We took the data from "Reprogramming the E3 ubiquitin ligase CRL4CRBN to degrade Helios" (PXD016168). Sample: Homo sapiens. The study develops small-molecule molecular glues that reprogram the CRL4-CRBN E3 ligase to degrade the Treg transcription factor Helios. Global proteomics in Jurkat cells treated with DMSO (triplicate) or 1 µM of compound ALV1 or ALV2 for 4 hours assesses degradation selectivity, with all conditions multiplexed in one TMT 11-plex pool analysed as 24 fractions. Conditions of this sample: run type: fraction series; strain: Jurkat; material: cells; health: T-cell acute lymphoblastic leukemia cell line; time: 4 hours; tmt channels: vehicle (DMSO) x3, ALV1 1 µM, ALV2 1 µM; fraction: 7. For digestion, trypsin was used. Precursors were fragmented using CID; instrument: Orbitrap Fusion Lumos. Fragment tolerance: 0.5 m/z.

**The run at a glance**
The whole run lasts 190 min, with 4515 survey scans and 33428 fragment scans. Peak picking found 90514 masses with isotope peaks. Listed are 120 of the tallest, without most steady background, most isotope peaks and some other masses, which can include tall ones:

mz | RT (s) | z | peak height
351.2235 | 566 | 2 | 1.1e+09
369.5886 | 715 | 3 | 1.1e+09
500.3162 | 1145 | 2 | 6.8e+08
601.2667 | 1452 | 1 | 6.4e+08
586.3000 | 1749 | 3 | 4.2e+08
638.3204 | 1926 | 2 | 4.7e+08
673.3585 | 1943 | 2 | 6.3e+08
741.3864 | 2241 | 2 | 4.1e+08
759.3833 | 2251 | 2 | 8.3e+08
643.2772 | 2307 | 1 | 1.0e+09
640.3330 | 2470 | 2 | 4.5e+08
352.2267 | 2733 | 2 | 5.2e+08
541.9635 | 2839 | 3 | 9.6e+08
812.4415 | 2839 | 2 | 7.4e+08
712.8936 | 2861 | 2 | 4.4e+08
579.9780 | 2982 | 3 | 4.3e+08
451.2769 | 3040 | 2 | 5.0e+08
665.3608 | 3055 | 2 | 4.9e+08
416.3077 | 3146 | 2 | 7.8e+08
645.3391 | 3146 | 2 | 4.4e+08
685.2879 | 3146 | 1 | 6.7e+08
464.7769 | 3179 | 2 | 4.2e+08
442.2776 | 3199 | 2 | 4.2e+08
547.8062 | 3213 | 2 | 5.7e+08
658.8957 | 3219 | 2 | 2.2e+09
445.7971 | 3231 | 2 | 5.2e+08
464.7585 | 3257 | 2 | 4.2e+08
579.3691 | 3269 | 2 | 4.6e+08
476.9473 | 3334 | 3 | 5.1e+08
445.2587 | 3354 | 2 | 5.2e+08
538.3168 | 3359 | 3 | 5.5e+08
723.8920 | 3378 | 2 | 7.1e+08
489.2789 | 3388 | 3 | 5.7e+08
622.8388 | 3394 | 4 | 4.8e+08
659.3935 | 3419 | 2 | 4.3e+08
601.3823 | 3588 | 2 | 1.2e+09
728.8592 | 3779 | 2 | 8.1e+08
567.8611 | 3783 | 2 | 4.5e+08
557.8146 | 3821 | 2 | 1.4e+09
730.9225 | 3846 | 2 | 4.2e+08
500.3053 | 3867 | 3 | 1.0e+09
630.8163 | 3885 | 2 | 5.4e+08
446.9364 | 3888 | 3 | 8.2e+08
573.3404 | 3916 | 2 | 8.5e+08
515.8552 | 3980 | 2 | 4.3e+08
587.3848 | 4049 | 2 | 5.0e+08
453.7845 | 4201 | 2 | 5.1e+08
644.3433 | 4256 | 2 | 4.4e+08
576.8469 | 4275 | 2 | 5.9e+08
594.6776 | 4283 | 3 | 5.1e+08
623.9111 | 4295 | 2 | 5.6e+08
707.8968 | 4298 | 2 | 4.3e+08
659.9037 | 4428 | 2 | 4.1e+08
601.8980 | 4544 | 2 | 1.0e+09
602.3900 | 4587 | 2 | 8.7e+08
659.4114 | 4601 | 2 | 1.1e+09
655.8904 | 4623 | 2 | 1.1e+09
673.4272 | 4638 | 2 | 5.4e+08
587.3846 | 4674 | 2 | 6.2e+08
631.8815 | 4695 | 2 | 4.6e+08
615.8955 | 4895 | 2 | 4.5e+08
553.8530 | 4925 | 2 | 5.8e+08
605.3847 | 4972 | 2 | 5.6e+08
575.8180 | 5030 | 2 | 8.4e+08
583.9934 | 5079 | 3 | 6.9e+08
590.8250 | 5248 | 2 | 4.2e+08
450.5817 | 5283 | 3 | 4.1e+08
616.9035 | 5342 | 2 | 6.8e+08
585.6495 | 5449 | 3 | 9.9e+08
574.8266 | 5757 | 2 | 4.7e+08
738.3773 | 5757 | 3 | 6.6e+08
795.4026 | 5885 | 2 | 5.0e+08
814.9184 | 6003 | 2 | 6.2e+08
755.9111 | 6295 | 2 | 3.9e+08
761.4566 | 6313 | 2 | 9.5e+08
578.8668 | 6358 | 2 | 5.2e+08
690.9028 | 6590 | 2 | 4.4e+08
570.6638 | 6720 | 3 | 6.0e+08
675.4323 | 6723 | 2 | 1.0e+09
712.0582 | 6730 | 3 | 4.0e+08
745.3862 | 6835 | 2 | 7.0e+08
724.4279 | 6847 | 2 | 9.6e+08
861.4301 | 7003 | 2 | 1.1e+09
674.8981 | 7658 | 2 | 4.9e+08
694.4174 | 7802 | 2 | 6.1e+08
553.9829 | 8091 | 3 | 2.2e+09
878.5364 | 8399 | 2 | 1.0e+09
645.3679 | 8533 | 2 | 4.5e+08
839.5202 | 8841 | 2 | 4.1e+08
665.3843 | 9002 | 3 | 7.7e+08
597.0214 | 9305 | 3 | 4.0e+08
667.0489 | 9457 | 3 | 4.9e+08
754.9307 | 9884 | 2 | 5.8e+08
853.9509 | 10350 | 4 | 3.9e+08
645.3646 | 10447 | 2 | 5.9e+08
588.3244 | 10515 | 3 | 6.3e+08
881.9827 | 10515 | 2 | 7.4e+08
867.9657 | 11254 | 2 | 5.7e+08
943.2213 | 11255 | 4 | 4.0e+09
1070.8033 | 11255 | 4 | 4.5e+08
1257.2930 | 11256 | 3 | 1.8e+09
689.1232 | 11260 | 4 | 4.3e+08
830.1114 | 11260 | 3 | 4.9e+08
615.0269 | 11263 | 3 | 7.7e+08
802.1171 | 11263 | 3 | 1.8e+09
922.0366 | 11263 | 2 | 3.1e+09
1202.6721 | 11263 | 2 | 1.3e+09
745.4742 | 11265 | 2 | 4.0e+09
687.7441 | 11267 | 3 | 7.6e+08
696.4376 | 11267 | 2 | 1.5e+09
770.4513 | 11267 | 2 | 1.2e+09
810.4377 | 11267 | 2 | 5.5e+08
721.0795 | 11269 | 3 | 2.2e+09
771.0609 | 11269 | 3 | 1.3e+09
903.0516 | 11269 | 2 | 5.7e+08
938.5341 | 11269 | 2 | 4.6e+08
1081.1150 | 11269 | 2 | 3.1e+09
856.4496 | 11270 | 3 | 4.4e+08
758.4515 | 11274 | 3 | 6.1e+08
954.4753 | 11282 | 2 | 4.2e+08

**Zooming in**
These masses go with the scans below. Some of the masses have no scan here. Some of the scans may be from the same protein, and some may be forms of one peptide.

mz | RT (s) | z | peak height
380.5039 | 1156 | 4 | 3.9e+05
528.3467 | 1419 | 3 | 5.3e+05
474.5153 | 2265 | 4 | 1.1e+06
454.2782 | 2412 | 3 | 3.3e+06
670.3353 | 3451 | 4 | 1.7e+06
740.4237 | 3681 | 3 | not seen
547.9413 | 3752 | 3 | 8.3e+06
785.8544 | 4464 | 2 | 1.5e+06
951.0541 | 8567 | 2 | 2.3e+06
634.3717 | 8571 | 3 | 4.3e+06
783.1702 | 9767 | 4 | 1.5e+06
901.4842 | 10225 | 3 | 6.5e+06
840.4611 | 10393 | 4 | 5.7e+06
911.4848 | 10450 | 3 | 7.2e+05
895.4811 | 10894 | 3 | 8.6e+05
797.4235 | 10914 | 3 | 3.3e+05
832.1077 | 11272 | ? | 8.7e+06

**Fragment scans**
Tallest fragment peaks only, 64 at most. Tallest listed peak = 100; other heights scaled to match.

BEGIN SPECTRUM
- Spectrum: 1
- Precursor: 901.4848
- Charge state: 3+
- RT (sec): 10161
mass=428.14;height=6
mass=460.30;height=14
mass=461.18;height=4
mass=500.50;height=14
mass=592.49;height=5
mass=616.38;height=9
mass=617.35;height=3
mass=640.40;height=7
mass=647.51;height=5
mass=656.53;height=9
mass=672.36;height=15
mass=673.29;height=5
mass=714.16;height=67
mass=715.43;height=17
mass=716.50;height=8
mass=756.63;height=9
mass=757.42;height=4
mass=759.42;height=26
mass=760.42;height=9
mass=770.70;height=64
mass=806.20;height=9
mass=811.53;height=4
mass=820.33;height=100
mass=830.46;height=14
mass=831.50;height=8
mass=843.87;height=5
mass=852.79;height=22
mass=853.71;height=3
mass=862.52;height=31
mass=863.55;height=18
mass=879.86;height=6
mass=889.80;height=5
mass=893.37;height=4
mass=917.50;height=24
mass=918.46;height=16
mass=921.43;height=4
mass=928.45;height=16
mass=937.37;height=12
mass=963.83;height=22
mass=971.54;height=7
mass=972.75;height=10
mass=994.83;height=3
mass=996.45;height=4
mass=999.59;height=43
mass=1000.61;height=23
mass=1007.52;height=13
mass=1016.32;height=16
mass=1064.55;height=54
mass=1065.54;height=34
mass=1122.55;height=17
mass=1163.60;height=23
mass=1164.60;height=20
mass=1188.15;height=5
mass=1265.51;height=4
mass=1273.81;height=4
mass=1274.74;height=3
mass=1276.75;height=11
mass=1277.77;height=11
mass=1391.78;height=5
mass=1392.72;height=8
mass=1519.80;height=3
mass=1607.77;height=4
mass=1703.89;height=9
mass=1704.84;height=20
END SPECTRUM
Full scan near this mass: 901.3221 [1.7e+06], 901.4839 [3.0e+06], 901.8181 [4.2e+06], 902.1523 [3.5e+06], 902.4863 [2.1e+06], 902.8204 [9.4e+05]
Identified fragments:
* 460.30 = y4
* 461.18 = y4 13C
* 500.50 = b7 2+
* 592.49 = b9 2+
* 616.38 = b4
* 617.35 = b4 13C
* 656.53 = b10 2+
* 672.36 = y6
* 673.29 = y6 13C
* 714.16 = b11 2+
* 715.43 = b5
* 716.50 = b5 13C
* 759.42 = y7
* 770.70 = b12 2+
* 820.33 = b13 2+
* 830.46 = y8
* 831.50 = y8 13C
* 852.79 = y16 2+
* 862.52 = b6
* 863.55 = b6 13C
* 893.37 = b14 2+
* 917.50 = y9
* 918.46 = y9 13C
* 921.43 = y17 2+
* 937.37 = b15 2+
* 972.75 = b16 2+
* 999.59 = b7
* 1000.61 = b7 13C
* 1007.52 = b17-NH3 2+ or b17-H2O 2+
* 1016.32 = b17 2+
* 1064.55 = y10
* 1065.54 = y10 13C
* 1122.55 = b19 2+
* 1163.60 = y11
* 1164.60 = y11 13C
* 1276.75 = y12
* 1391.78 = y13
* 1519.80 = y14
* 1703.89 = y16
Sequence: [+229.1629]-VTSVVFHPSQDLVFSASPDATIR, high
From: Pre-mRNA-processing factor 19 (PRPF19, Q9UMS4)

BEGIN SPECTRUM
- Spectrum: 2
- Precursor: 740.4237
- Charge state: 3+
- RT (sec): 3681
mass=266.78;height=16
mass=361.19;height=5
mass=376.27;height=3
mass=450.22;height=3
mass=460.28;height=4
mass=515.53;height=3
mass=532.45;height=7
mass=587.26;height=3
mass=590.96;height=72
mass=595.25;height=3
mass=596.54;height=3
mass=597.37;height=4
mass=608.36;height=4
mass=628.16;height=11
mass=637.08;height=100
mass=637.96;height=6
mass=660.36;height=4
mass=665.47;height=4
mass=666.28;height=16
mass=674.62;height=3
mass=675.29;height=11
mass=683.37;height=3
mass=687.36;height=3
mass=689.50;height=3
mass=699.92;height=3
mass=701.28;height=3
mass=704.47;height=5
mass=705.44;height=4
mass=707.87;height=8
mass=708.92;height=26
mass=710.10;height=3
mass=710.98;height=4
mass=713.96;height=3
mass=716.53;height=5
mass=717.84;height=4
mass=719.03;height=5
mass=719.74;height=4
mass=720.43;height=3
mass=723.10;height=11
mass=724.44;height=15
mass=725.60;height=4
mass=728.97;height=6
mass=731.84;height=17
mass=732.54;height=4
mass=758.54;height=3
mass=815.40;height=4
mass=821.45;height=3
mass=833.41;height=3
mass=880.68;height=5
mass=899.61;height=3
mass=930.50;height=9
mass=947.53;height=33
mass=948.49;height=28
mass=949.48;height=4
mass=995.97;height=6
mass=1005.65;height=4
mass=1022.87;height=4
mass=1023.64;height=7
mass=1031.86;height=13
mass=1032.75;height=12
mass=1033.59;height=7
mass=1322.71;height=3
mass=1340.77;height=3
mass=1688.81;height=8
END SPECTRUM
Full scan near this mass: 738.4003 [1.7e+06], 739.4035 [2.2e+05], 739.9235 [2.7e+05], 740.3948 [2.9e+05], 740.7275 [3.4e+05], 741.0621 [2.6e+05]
Identified fragments: nothing assigned
Sequence: unidentified

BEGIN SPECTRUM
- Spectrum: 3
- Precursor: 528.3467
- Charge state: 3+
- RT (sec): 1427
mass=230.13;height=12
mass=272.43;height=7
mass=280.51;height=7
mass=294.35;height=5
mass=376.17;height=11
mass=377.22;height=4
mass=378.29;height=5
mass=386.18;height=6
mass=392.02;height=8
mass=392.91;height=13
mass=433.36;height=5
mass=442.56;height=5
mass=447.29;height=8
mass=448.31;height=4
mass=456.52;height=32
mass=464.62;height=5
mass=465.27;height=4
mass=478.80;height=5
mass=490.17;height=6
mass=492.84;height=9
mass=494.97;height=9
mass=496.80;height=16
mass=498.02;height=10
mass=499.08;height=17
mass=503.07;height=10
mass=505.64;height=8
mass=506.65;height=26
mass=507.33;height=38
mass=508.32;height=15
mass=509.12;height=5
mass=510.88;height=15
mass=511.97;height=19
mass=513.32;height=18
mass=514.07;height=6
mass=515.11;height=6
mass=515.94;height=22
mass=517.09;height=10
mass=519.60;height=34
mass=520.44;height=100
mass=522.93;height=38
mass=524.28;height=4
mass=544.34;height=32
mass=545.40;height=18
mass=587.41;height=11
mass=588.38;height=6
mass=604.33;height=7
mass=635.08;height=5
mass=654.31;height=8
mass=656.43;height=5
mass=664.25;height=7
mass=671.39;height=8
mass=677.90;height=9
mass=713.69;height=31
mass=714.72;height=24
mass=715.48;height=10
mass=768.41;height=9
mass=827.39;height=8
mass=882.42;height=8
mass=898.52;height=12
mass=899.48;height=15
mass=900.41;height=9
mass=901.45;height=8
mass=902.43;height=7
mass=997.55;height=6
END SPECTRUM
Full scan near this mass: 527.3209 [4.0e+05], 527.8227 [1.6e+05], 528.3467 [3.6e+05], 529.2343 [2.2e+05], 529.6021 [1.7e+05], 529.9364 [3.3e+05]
Identified fragments:
* 294.35 = b1 2+
* 376.17 = y1
* 447.29 = y2
* 456.52 = b4 2+
* 499.08 = y7 2+
* 520.44 = b5 2+
* 544.34 = y3
* 587.41 = b1
* 604.33 = b7 2+
* 656.43 = a2
* 899.48 = y6
* 900.41 = y6 13C
Sequence: [+229.1629]-K[+229.1629]PVQQPAK[+229.1629], high
From: Lysosome-associated membrane glycoprotein 3 (LAMP3, Q9UQV4)

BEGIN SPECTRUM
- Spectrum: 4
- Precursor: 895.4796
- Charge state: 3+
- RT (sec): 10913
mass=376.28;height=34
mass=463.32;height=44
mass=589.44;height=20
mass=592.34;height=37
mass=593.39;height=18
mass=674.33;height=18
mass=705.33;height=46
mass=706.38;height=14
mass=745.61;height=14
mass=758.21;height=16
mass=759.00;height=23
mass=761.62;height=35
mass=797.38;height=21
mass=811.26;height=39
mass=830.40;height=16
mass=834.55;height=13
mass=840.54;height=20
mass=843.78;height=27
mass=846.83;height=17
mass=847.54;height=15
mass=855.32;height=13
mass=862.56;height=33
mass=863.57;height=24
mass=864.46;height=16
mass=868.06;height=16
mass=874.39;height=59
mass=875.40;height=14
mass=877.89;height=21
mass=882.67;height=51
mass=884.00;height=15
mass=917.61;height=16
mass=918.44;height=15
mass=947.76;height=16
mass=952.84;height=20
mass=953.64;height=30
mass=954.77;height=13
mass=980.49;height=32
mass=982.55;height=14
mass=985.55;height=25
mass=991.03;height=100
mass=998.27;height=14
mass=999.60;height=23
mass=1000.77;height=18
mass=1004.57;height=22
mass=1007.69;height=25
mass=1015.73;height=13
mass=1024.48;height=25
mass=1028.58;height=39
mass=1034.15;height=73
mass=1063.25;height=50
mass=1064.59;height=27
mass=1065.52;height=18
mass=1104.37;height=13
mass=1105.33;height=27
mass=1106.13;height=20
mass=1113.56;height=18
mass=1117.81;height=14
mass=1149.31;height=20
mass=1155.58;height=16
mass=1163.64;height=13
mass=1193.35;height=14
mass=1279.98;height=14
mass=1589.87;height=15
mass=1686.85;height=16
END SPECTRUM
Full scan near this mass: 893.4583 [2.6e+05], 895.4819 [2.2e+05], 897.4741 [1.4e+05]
Identified fragments:
* 592.34 = b9 2+
* 705.33 = b11 2+
* 761.62 = b12 2+
* 811.26 = b13 2+
* 830.40 = y8
* 834.55 = a6 or y16-H2O 2+
* 843.78 = y16 2+
* 862.56 = b6
* 917.61 = y9
* 985.55 = y18 2+
* 998.27 = b17-H2O 2+
* 999.60 = b7
* 1000.77 = b7 13C
* 1064.59 = y10
* 1065.52 = y10 13C
* 1113.56 = b19 2+
* 1163.64 = y11
Sequence: [+229.1629]-VTSVVFHPSQD[-18.0106]LVFSASPDATIR, very low
From: Pre-mRNA-processing factor 19 (PRPF19, Q9UMS4), if the peptide is right

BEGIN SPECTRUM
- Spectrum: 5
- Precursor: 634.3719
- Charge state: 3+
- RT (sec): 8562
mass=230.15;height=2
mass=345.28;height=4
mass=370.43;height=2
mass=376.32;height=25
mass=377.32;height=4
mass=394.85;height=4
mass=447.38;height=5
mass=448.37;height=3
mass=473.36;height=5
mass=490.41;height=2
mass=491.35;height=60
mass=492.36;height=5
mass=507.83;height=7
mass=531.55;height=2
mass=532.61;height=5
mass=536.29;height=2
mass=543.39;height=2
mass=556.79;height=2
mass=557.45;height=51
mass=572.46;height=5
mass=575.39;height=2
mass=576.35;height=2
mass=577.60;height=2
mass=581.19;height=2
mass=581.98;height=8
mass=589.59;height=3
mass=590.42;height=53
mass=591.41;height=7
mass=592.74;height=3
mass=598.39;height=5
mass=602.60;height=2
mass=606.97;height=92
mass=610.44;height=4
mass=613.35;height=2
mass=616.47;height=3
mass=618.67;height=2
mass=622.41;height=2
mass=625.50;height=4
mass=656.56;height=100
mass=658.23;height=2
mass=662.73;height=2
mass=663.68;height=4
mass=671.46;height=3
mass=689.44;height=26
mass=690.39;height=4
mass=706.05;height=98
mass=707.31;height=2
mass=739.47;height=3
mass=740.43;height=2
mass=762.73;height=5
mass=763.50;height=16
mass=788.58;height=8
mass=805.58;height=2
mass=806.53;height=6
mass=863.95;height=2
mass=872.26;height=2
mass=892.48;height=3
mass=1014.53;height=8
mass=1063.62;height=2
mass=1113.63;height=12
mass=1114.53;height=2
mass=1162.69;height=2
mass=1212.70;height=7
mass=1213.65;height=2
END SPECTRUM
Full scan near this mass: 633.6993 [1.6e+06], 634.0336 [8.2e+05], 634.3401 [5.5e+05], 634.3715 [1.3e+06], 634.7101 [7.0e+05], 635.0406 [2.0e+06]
Identified fragments:
* 345.28 = y4 2+
* 376.32 = y1
* 377.32 = y1 13C
* 394.85 = y5 2+
* 473.36 = y2-H2O
* 491.35 = y2
* 492.36 = y2 13C
* 507.83 = b7 2+
* 557.45 = b8 2+
* 572.46 = y3-H2O
* 590.42 = y3
* 591.41 = y3 13C
* 606.97 = b9 2+
* 656.56 = b10 2+ or b4
* 671.46 = y4-H2O
* 689.44 = y4
* 690.39 = y4 13C
* 706.05 = b11 2+
* 763.50 = b12 2+
* 788.58 = y5
* 1014.53 = b7
* 1113.63 = b8
* 1114.53 = b8 13C
* 1212.70 = b9
* 1213.65 = b9 13C
Sequence: [+229.1629]-LLAENEDVVVVDK[+229.1629], high
From: Pseudouridylate synthase RPUSD2 (RPUSD2, Q8IZ73)

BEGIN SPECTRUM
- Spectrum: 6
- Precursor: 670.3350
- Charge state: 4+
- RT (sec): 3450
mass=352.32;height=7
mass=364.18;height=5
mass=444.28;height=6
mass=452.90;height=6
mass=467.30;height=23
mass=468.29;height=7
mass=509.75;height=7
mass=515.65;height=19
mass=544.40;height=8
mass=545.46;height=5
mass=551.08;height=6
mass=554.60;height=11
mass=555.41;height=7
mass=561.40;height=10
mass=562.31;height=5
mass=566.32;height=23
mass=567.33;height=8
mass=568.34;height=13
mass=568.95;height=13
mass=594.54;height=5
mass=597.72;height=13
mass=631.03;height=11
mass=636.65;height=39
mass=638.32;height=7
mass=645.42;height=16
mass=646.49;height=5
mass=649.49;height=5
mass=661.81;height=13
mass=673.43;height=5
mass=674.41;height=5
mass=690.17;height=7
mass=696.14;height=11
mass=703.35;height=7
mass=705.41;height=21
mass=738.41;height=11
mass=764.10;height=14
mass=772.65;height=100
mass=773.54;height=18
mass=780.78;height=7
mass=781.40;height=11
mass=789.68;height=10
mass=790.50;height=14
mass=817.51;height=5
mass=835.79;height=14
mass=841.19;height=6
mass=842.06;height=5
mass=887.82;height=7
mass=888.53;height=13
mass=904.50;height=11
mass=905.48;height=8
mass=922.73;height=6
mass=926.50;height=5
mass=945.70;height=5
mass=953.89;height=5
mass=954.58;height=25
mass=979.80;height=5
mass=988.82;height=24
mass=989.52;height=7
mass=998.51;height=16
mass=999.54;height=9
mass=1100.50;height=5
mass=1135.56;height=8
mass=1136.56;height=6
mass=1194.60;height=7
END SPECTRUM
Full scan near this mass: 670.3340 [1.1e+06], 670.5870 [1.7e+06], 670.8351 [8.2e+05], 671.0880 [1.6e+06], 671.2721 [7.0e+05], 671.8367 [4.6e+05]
Identified fragments:
* 352.32 = y5 2+
* 452.90 = y7 2+
* 467.30 = y3
* 468.29 = y3 13C
* 515.65 = y13 3+
* 544.40 = b3
* 566.32 = y4
* 567.33 = y4 13C
* 568.34 = b8 2+
* 594.54 = y10 2+
* 636.65 = y16 3+
* 645.42 = a4
* 673.43 = b4
* 703.35 = y5
* 705.41 = b17 3+
* 772.65 = y13 2+
* 817.51 = y6
* 835.79 = b20 3+
* 841.19 = y14 2+
* 904.50 = y7
* 988.82 = b16 2+
* 998.51 = b7
* 999.54 = b7 13C
* 1135.56 = b8
* 1136.56 = b8 13C
Sequence: [+229.1629]-ISNEVPEHPC[+57.0215]VSPVSNHVYER, high
From: Pre-mRNA-processing factor 19 (PRPF19, Q9UMS4)

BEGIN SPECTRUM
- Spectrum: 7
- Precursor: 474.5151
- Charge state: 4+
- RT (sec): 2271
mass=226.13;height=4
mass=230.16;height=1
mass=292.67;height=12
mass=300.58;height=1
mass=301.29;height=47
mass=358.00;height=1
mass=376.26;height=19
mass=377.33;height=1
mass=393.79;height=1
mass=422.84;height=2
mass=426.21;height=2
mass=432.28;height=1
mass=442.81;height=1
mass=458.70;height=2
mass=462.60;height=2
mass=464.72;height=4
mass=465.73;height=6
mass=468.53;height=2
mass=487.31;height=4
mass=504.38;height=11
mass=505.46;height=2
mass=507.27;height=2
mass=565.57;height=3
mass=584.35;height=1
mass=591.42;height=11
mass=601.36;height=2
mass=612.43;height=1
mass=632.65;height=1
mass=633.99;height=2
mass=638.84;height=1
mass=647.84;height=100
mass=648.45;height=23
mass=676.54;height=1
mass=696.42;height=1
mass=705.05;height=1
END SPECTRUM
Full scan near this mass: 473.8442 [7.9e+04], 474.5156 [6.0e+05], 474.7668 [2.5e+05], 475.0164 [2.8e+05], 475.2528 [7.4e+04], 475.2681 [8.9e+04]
Identified fragments:
* 301.29 = y3 2+
* 376.26 = y1
* 377.33 = y1 13C
* 487.31 = y2-NH3
* 504.38 = y2
* 591.42 = b9 2+
* 647.84 = b10 2+
Sequence: [+229.1629]-QDAQSLHGDIPQK[+229.1629], high
From: Nucleolar RNA helicase 2 (DDX21, Q9NR30)

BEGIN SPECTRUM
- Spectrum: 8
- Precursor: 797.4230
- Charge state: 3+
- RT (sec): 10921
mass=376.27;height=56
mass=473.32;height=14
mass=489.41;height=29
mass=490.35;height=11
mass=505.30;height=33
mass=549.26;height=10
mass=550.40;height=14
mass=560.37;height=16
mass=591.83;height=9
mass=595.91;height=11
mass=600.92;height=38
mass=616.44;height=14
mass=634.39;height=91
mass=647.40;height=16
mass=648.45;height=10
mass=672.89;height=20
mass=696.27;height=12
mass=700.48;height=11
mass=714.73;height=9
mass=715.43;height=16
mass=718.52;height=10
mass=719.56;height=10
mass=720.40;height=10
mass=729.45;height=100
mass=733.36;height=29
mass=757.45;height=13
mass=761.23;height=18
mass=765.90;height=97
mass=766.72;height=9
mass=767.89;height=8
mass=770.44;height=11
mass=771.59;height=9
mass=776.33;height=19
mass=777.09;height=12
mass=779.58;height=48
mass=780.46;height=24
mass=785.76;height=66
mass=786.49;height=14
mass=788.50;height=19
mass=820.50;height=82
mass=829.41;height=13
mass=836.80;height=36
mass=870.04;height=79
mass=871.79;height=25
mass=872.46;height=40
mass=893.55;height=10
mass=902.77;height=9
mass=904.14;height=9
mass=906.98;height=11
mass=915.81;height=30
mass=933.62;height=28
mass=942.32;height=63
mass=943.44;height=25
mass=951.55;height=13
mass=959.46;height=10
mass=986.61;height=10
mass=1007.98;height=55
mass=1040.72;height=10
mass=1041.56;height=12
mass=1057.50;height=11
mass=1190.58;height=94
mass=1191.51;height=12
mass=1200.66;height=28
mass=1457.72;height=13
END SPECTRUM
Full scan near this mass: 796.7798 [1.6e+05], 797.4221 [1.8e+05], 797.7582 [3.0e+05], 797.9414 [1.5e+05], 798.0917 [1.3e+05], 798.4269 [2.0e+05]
Identified fragments:
* 376.27 = y1
* 505.30 = y2
* 595.91 = b9 2+
* 600.92 = y9 2+
* 634.39 = y3
* 672.89 = b11 2+
* 715.43 = y4-H2O
* 729.45 = b12 2+
* 733.36 = y4
* 785.76 = b13 2+
* 820.50 = y5
* 829.41 = b14 2+
* 870.04 = b15-H2O 2+
* 933.62 = y6
* 1007.98 = b17 2+
* 1190.58 = b9
* 1191.51 = b9 13C
* 1200.66 = y9
* 1457.72 = b12
Sequence: [+229.1629]-ITDDGADC[+57.0215]LPGLLSVEEK[+229.1629], fairly high
From: tRNA:m(4)X modification enzyme TRM13 homolog (TRMT13, Q9NUP7)

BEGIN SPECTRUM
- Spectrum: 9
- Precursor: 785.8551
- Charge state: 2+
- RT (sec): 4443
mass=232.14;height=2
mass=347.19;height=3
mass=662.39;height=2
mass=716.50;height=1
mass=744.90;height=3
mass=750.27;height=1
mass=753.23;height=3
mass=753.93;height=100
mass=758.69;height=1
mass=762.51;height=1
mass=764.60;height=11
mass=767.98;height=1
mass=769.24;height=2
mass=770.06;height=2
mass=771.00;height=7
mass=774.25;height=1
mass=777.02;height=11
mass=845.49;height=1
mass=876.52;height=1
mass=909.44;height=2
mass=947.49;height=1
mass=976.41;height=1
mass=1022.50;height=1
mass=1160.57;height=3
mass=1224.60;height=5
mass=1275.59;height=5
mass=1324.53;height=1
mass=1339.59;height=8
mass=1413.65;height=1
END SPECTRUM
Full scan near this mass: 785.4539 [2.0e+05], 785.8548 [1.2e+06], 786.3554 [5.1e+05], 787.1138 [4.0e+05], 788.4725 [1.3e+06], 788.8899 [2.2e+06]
Identified fragments:
* 232.14 = y2
* 347.19 = y3
* 662.39 = y6
* 777.02 = prec-H2O 2+
* 909.44 = b6
* 1022.50 = b7
* 1224.60 = b9
* 1339.59 = b10
Sequence: [+229.1629]-W[+31.9898]M[+15.9949]GGAELSDDGR, low
From: Prolyl endopeptidase (PREP, P48147), if the peptide is right

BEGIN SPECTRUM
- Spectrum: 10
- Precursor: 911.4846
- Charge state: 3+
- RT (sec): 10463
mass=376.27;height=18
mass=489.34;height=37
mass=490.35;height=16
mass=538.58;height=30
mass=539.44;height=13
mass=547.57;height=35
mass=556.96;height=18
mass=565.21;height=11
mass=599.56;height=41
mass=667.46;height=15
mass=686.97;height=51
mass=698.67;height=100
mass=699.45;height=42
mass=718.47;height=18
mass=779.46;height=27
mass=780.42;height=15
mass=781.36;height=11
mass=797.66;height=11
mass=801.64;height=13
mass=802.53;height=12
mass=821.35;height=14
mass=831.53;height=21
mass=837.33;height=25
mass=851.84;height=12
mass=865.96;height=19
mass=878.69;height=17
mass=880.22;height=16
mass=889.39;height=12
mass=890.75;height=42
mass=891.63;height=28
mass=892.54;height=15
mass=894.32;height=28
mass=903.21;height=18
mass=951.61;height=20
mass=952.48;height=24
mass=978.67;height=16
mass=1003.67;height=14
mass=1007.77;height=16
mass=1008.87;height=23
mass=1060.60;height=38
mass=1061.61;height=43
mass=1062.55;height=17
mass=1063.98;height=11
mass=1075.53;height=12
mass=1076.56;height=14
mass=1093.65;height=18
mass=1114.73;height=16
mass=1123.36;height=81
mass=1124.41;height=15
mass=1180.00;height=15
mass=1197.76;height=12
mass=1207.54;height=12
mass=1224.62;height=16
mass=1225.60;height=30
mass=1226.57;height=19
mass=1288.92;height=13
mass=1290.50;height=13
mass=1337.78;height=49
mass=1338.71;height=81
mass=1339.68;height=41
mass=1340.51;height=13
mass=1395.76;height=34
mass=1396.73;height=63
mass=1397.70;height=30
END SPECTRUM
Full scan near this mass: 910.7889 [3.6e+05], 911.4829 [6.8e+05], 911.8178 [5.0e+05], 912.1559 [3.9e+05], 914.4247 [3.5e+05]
Identified fragments:
* 376.27 = y1
* 489.34 = y2
* 490.35 = y2 13C
* 547.57 = y13 3+ or b8 2+
* 599.56 = y9 2+
* 698.67 = y11 2+
* 718.47 = y4
* 779.46 = b5
* 780.42 = b5 13C
* 831.53 = y5
* 951.61 = b16 2+
* 1003.67 = y7
* 1060.60 = y8
* 1075.53 = b8-H2O
* 1076.56 = b8-NH3 or y18-H2O 2+
* 1093.65 = b8
* 1197.76 = y9
* 1224.62 = b9
* 1337.78 = b10
* 1395.76 = y11
Sequence: [+229.1629]-GYLTDLNSMIPTHGGDINDIK[+229.1629], high
From: Pre-mRNA-processing factor 6 (PRPF6, O94906)

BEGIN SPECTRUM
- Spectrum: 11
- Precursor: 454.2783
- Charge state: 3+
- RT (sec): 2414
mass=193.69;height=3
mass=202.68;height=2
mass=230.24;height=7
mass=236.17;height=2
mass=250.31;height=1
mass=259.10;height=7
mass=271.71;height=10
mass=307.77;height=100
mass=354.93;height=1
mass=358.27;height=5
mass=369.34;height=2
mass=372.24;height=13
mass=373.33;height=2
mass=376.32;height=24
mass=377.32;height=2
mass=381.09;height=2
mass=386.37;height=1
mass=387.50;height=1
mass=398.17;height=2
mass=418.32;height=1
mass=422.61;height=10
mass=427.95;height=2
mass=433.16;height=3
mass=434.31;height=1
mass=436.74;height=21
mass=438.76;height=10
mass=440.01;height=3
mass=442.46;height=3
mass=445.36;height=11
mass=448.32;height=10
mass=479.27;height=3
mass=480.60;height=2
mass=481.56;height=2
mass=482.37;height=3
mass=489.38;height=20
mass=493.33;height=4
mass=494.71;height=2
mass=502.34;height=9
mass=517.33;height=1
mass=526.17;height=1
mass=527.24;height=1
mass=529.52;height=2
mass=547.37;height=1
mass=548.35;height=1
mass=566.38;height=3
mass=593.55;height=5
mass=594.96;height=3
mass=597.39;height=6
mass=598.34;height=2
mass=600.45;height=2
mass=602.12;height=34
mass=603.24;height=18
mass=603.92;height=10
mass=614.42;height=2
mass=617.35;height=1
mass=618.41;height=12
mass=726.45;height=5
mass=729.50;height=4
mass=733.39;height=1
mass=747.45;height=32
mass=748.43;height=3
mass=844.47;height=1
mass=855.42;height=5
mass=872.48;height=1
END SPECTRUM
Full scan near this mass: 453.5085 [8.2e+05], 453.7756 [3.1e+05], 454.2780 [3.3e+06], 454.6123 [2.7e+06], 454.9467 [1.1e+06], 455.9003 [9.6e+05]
Identified fragments:
* 193.69 = b1 2+
* 307.77 = b3 2+
* 372.24 = b4 2+
* 376.32 = y1
* 377.32 = y1 13C
* 436.74 = b5 2+
* 448.32 = prec-H2O 3+
* 482.37 = b2-NH3
* 489.38 = y2
* 493.33 = b6 2+
* 597.39 = b3-NH3
* 598.34 = b3-NH3 13C
* 600.45 = y3-H2O
* 614.42 = b3
* 618.41 = y3
* 726.45 = b4-NH3
* 747.45 = y4
* 748.43 = y4 13C
* 855.42 = b5-NH3
Sequence: [+229.1629]-RLDEELK[+229.1629], high
From: Proline-rich protein 12 (PRR12, Q9ULL5) (or a close relative)

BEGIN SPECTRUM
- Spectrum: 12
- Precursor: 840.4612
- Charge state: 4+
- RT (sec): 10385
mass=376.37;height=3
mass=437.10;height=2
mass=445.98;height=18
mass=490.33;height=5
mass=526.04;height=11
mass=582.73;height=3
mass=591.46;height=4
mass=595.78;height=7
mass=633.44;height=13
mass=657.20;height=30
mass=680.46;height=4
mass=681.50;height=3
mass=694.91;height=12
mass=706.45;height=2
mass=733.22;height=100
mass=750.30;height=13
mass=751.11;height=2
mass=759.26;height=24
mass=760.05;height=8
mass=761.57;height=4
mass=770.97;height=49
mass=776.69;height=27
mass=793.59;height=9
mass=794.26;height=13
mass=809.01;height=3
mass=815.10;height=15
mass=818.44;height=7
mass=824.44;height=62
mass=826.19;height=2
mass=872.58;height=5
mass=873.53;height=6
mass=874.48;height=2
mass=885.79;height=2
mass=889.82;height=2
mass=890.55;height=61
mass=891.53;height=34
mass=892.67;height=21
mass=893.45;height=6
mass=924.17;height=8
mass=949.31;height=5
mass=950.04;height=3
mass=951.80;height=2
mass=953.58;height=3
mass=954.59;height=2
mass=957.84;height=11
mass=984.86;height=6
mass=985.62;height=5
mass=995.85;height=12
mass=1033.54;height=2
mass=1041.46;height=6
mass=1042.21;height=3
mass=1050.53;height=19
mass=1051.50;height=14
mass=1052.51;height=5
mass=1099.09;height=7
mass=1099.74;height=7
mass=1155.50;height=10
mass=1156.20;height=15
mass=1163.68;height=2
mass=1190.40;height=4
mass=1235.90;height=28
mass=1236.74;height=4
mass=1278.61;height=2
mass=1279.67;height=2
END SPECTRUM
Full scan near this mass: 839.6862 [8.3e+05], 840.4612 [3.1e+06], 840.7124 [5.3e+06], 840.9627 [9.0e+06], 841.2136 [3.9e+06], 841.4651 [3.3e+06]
Identified fragments:
* 376.37 = y1
* 445.98 = y6 2+ or b7-H2O 2+
* 490.33 = y2
* 526.04 = y7 2+
* 591.46 = y3
* 633.44 = b17 3+
* 657.20 = b18 3+
* 706.45 = y4
* 733.22 = b20 3+
* 759.26 = b13 2+
* 793.59 = y5
* 872.58 = y6-H2O
* 890.55 = y6
* 891.53 = y6 13C
* 949.31 = b17 2+
* 984.86 = b18 2+
* 1033.54 = y7-NH3
* 1041.46 = b19 2+
* 1050.53 = y7
* 1051.50 = y7 13C
* 1155.50 = b21 2+
* 1163.68 = y8
* 1278.61 = y9
Sequence: [+229.1629]-QVASHVGLHSASIPGILALDLC[+57.0215]PSDTNK[+229.1629], high
From: Pre-mRNA-processing factor 19 (PRPF19, Q9UMS4)

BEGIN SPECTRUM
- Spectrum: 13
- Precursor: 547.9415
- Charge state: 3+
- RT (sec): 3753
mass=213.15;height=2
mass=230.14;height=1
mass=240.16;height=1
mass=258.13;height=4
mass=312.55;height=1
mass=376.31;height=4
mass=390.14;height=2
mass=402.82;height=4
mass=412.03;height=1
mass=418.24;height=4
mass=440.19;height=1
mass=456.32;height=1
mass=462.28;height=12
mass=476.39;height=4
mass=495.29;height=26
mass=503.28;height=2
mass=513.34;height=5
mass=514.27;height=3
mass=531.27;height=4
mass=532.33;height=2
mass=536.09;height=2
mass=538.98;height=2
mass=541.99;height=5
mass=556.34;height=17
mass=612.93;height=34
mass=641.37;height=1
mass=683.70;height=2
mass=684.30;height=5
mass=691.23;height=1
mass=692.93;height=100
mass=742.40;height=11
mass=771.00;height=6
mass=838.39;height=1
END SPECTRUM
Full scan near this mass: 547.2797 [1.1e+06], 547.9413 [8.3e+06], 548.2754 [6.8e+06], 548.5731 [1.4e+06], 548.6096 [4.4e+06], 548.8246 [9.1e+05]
Identified fragments:
* 258.13 = b3
* 376.31 = y1
* 402.82 = y4 2+
* 418.24 = b4
* 462.28 = y8 3+
* 476.39 = y5 2+
* 495.29 = y2-H2O or y9 3+
* 513.34 = y2
* 531.27 = b5
* 532.33 = b5 13C
* 541.99 = prec-H2O 3+
* 556.34 = y6 2+ or b9-H2O 2+
* 612.93 = y7 2+
* 692.93 = y8 2+
* 742.40 = y9 2+
* 771.00 = y10 2+
* 838.39 = b7
Sequence: TGVC[+57.0215]IC[+57.0215]FYQHK[+229.1629], high
From: Nucleolar RNA helicase 2 (DDX21, Q9NR30)

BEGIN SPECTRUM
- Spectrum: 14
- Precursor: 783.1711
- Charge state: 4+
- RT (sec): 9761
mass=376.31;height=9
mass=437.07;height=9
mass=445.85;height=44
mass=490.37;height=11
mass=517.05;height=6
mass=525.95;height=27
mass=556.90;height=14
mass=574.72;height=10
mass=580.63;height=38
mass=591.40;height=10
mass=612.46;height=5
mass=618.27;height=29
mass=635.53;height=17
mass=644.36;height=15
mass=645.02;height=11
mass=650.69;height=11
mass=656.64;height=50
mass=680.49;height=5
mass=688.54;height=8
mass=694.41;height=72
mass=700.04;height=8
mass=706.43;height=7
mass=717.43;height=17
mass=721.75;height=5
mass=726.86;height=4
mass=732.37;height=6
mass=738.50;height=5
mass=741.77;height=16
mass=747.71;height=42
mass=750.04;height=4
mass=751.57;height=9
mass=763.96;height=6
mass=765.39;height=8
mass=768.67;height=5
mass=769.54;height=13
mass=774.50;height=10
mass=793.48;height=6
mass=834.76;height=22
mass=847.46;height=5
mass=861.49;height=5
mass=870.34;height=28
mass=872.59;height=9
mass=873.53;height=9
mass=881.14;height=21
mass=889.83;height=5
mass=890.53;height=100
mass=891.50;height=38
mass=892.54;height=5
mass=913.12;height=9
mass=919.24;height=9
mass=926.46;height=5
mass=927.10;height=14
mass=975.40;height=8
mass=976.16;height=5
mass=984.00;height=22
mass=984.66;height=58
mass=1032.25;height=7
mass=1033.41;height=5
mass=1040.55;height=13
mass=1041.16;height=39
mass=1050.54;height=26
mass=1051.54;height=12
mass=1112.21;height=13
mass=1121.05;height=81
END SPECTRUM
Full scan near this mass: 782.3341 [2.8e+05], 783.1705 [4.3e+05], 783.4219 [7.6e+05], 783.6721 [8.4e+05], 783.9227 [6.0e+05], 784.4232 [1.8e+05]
Against scan 12, this peptide measures about 229.16 Da lighter. Recurring here: scan 12's y1, y2, y3, y4, y5, y6, y7 and y7 2+. Moved by the same mass, divided by the ion's charge: that scan's b13 2+ to 644.36, b17 2+ to 834.76, b17 3+ to 556.90, b18 3+ to 580.63, b19 2+ to 926.46.
Identified fragments:
* 376.31 = y1
* 445.85 = y6 2+
* 490.37 = y2
* 525.95 = y7 2+
* 556.90 = b17 3+
* 580.63 = b18 3+
* 591.40 = y3
* 618.27 = b19 3+
* 644.36 = b13 2+
* 656.64 = b20 3+
* 694.41 = b21 3+
* 706.43 = y4
* 747.71 = b22 3+
* 793.48 = y5
* 834.76 = b17 2+
* 873.53 = y14 2+ or y6-NH3
* 890.53 = y6
* 891.50 = y6 13C
* 926.46 = b19 2+
* 984.00 = b20 2+
* 1040.55 = b21 2+
* 1050.54 = y7
* 1051.54 = y7 13C
* 1121.05 = b22 2+
Sequence: QVASHVGLHSASIPGILALDLC[+57.0215]PSDTNK[+229.1629], high
From: Pre-mRNA-processing factor 19 (PRPF19, Q9UMS4)

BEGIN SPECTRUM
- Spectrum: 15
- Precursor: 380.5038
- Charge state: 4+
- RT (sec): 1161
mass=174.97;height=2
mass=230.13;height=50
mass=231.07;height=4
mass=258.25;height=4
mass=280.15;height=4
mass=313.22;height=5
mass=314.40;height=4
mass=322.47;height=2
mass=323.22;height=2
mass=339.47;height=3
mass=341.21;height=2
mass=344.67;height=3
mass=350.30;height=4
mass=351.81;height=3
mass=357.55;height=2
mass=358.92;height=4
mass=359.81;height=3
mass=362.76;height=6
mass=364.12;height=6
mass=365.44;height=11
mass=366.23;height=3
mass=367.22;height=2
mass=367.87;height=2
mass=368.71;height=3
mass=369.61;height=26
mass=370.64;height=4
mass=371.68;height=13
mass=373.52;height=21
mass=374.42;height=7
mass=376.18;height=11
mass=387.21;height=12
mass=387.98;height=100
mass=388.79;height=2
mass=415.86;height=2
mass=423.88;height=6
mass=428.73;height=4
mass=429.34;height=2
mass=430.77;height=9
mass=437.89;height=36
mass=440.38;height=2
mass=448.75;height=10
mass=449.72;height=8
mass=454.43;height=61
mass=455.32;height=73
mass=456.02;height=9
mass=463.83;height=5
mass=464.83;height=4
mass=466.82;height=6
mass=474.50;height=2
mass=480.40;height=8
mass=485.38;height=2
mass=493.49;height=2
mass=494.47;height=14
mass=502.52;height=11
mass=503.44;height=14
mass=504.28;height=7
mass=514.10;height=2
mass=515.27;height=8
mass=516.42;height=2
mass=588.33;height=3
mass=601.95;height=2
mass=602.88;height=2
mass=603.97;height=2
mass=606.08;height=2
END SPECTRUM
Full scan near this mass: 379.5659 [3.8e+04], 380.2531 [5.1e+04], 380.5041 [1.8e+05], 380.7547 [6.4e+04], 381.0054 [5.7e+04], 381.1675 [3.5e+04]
Identified fragments:
* 387.21 = b3 2+
* 437.89 = b4 2+
* 466.82 = y6 2+
* 494.47 = b5 2+
Sequence: [+229.1629]-K[+229.1629]GETLRK[+229.1629], medium
From: Nucleolar RNA helicase 2 (DDX21, Q9NR30), if the peptide is right

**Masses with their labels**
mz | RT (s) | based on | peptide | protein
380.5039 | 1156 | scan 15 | [+229.1629]-K[+229.1629]GETLRK[+229.1629] (uncertain) | DDX21, if the peptide is right
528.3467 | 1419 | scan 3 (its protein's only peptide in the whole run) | [+229.1629]-K[+229.1629]PVQQPAK[+229.1629] | LAMP3 (rests on one peptide)
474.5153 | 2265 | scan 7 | [+229.1629]-QDAQSLHGDIPQK[+229.1629] | DDX21
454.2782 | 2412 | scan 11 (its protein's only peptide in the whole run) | [+229.1629]-RLDEELK[+229.1629] | PRR12 (or a close relative) (rests on one peptide)
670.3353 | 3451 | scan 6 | [+229.1629]-ISNEVPEHPC[+57.0215]VSPVSNHVYER | PRPF19
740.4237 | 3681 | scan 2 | unknown | -
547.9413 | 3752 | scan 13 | TGVC[+57.0215]IC[+57.0215]FYQHK[+229.1629] | DDX21
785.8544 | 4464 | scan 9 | [+229.1629]-W[+31.9898]M[+15.9949]GGAELSDDGR (only a guess) | PREP, if the peptide is right
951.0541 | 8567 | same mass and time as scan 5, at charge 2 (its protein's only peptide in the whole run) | [+229.1629]-LLAENEDVVVVDK[+229.1629] | RPUSD2 (rests on one peptide)
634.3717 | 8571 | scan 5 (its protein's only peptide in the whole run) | [+229.1629]-LLAENEDVVVVDK[+229.1629] | RPUSD2 (rests on one peptide)
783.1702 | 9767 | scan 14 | QVASHVGLHSASIPGILALDLC[+57.0215]PSDTNK[+229.1629] | PRPF19
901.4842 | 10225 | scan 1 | [+229.1629]-VTSVVFHPSQDLVFSASPDATIR | PRPF19
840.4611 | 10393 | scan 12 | [+229.1629]-QVASHVGLHSASIPGILALDLC[+57.0215]PSDTNK[+229.1629] | PRPF19
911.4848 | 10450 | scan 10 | [+229.1629]-GYLTDLNSMIPTHGGDINDIK[+229.1629] | PRPF6
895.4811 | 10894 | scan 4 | [+229.1629]-VTSVVFHPSQD[-18.0106]LVFSASPDATIR (only a guess) | PRPF19, if the peptide is right
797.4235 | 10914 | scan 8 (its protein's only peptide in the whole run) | [+229.1629]-ITDDGADC[+57.0215]LPGLLSVEEK[+229.1629] | TRMT13 (rests on one peptide)
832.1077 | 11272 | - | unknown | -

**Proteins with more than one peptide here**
- Scans 1, 6, 12 and 14: 3 peptides of Pre-mRNA-processing factor 19 (PRPF19, Q9UMS4). These scans cover residues 7-27, 209-236 and 267-289 of its 504 residues. Scan 4 may belong here too.
- Scans 7 and 13: 2 peptides of Nucleolar RNA helicase 2 (DDX21, Q9NR30). These scans cover residues 462-474 and 534-544 of its 783 residues. Scan 15 may belong here too.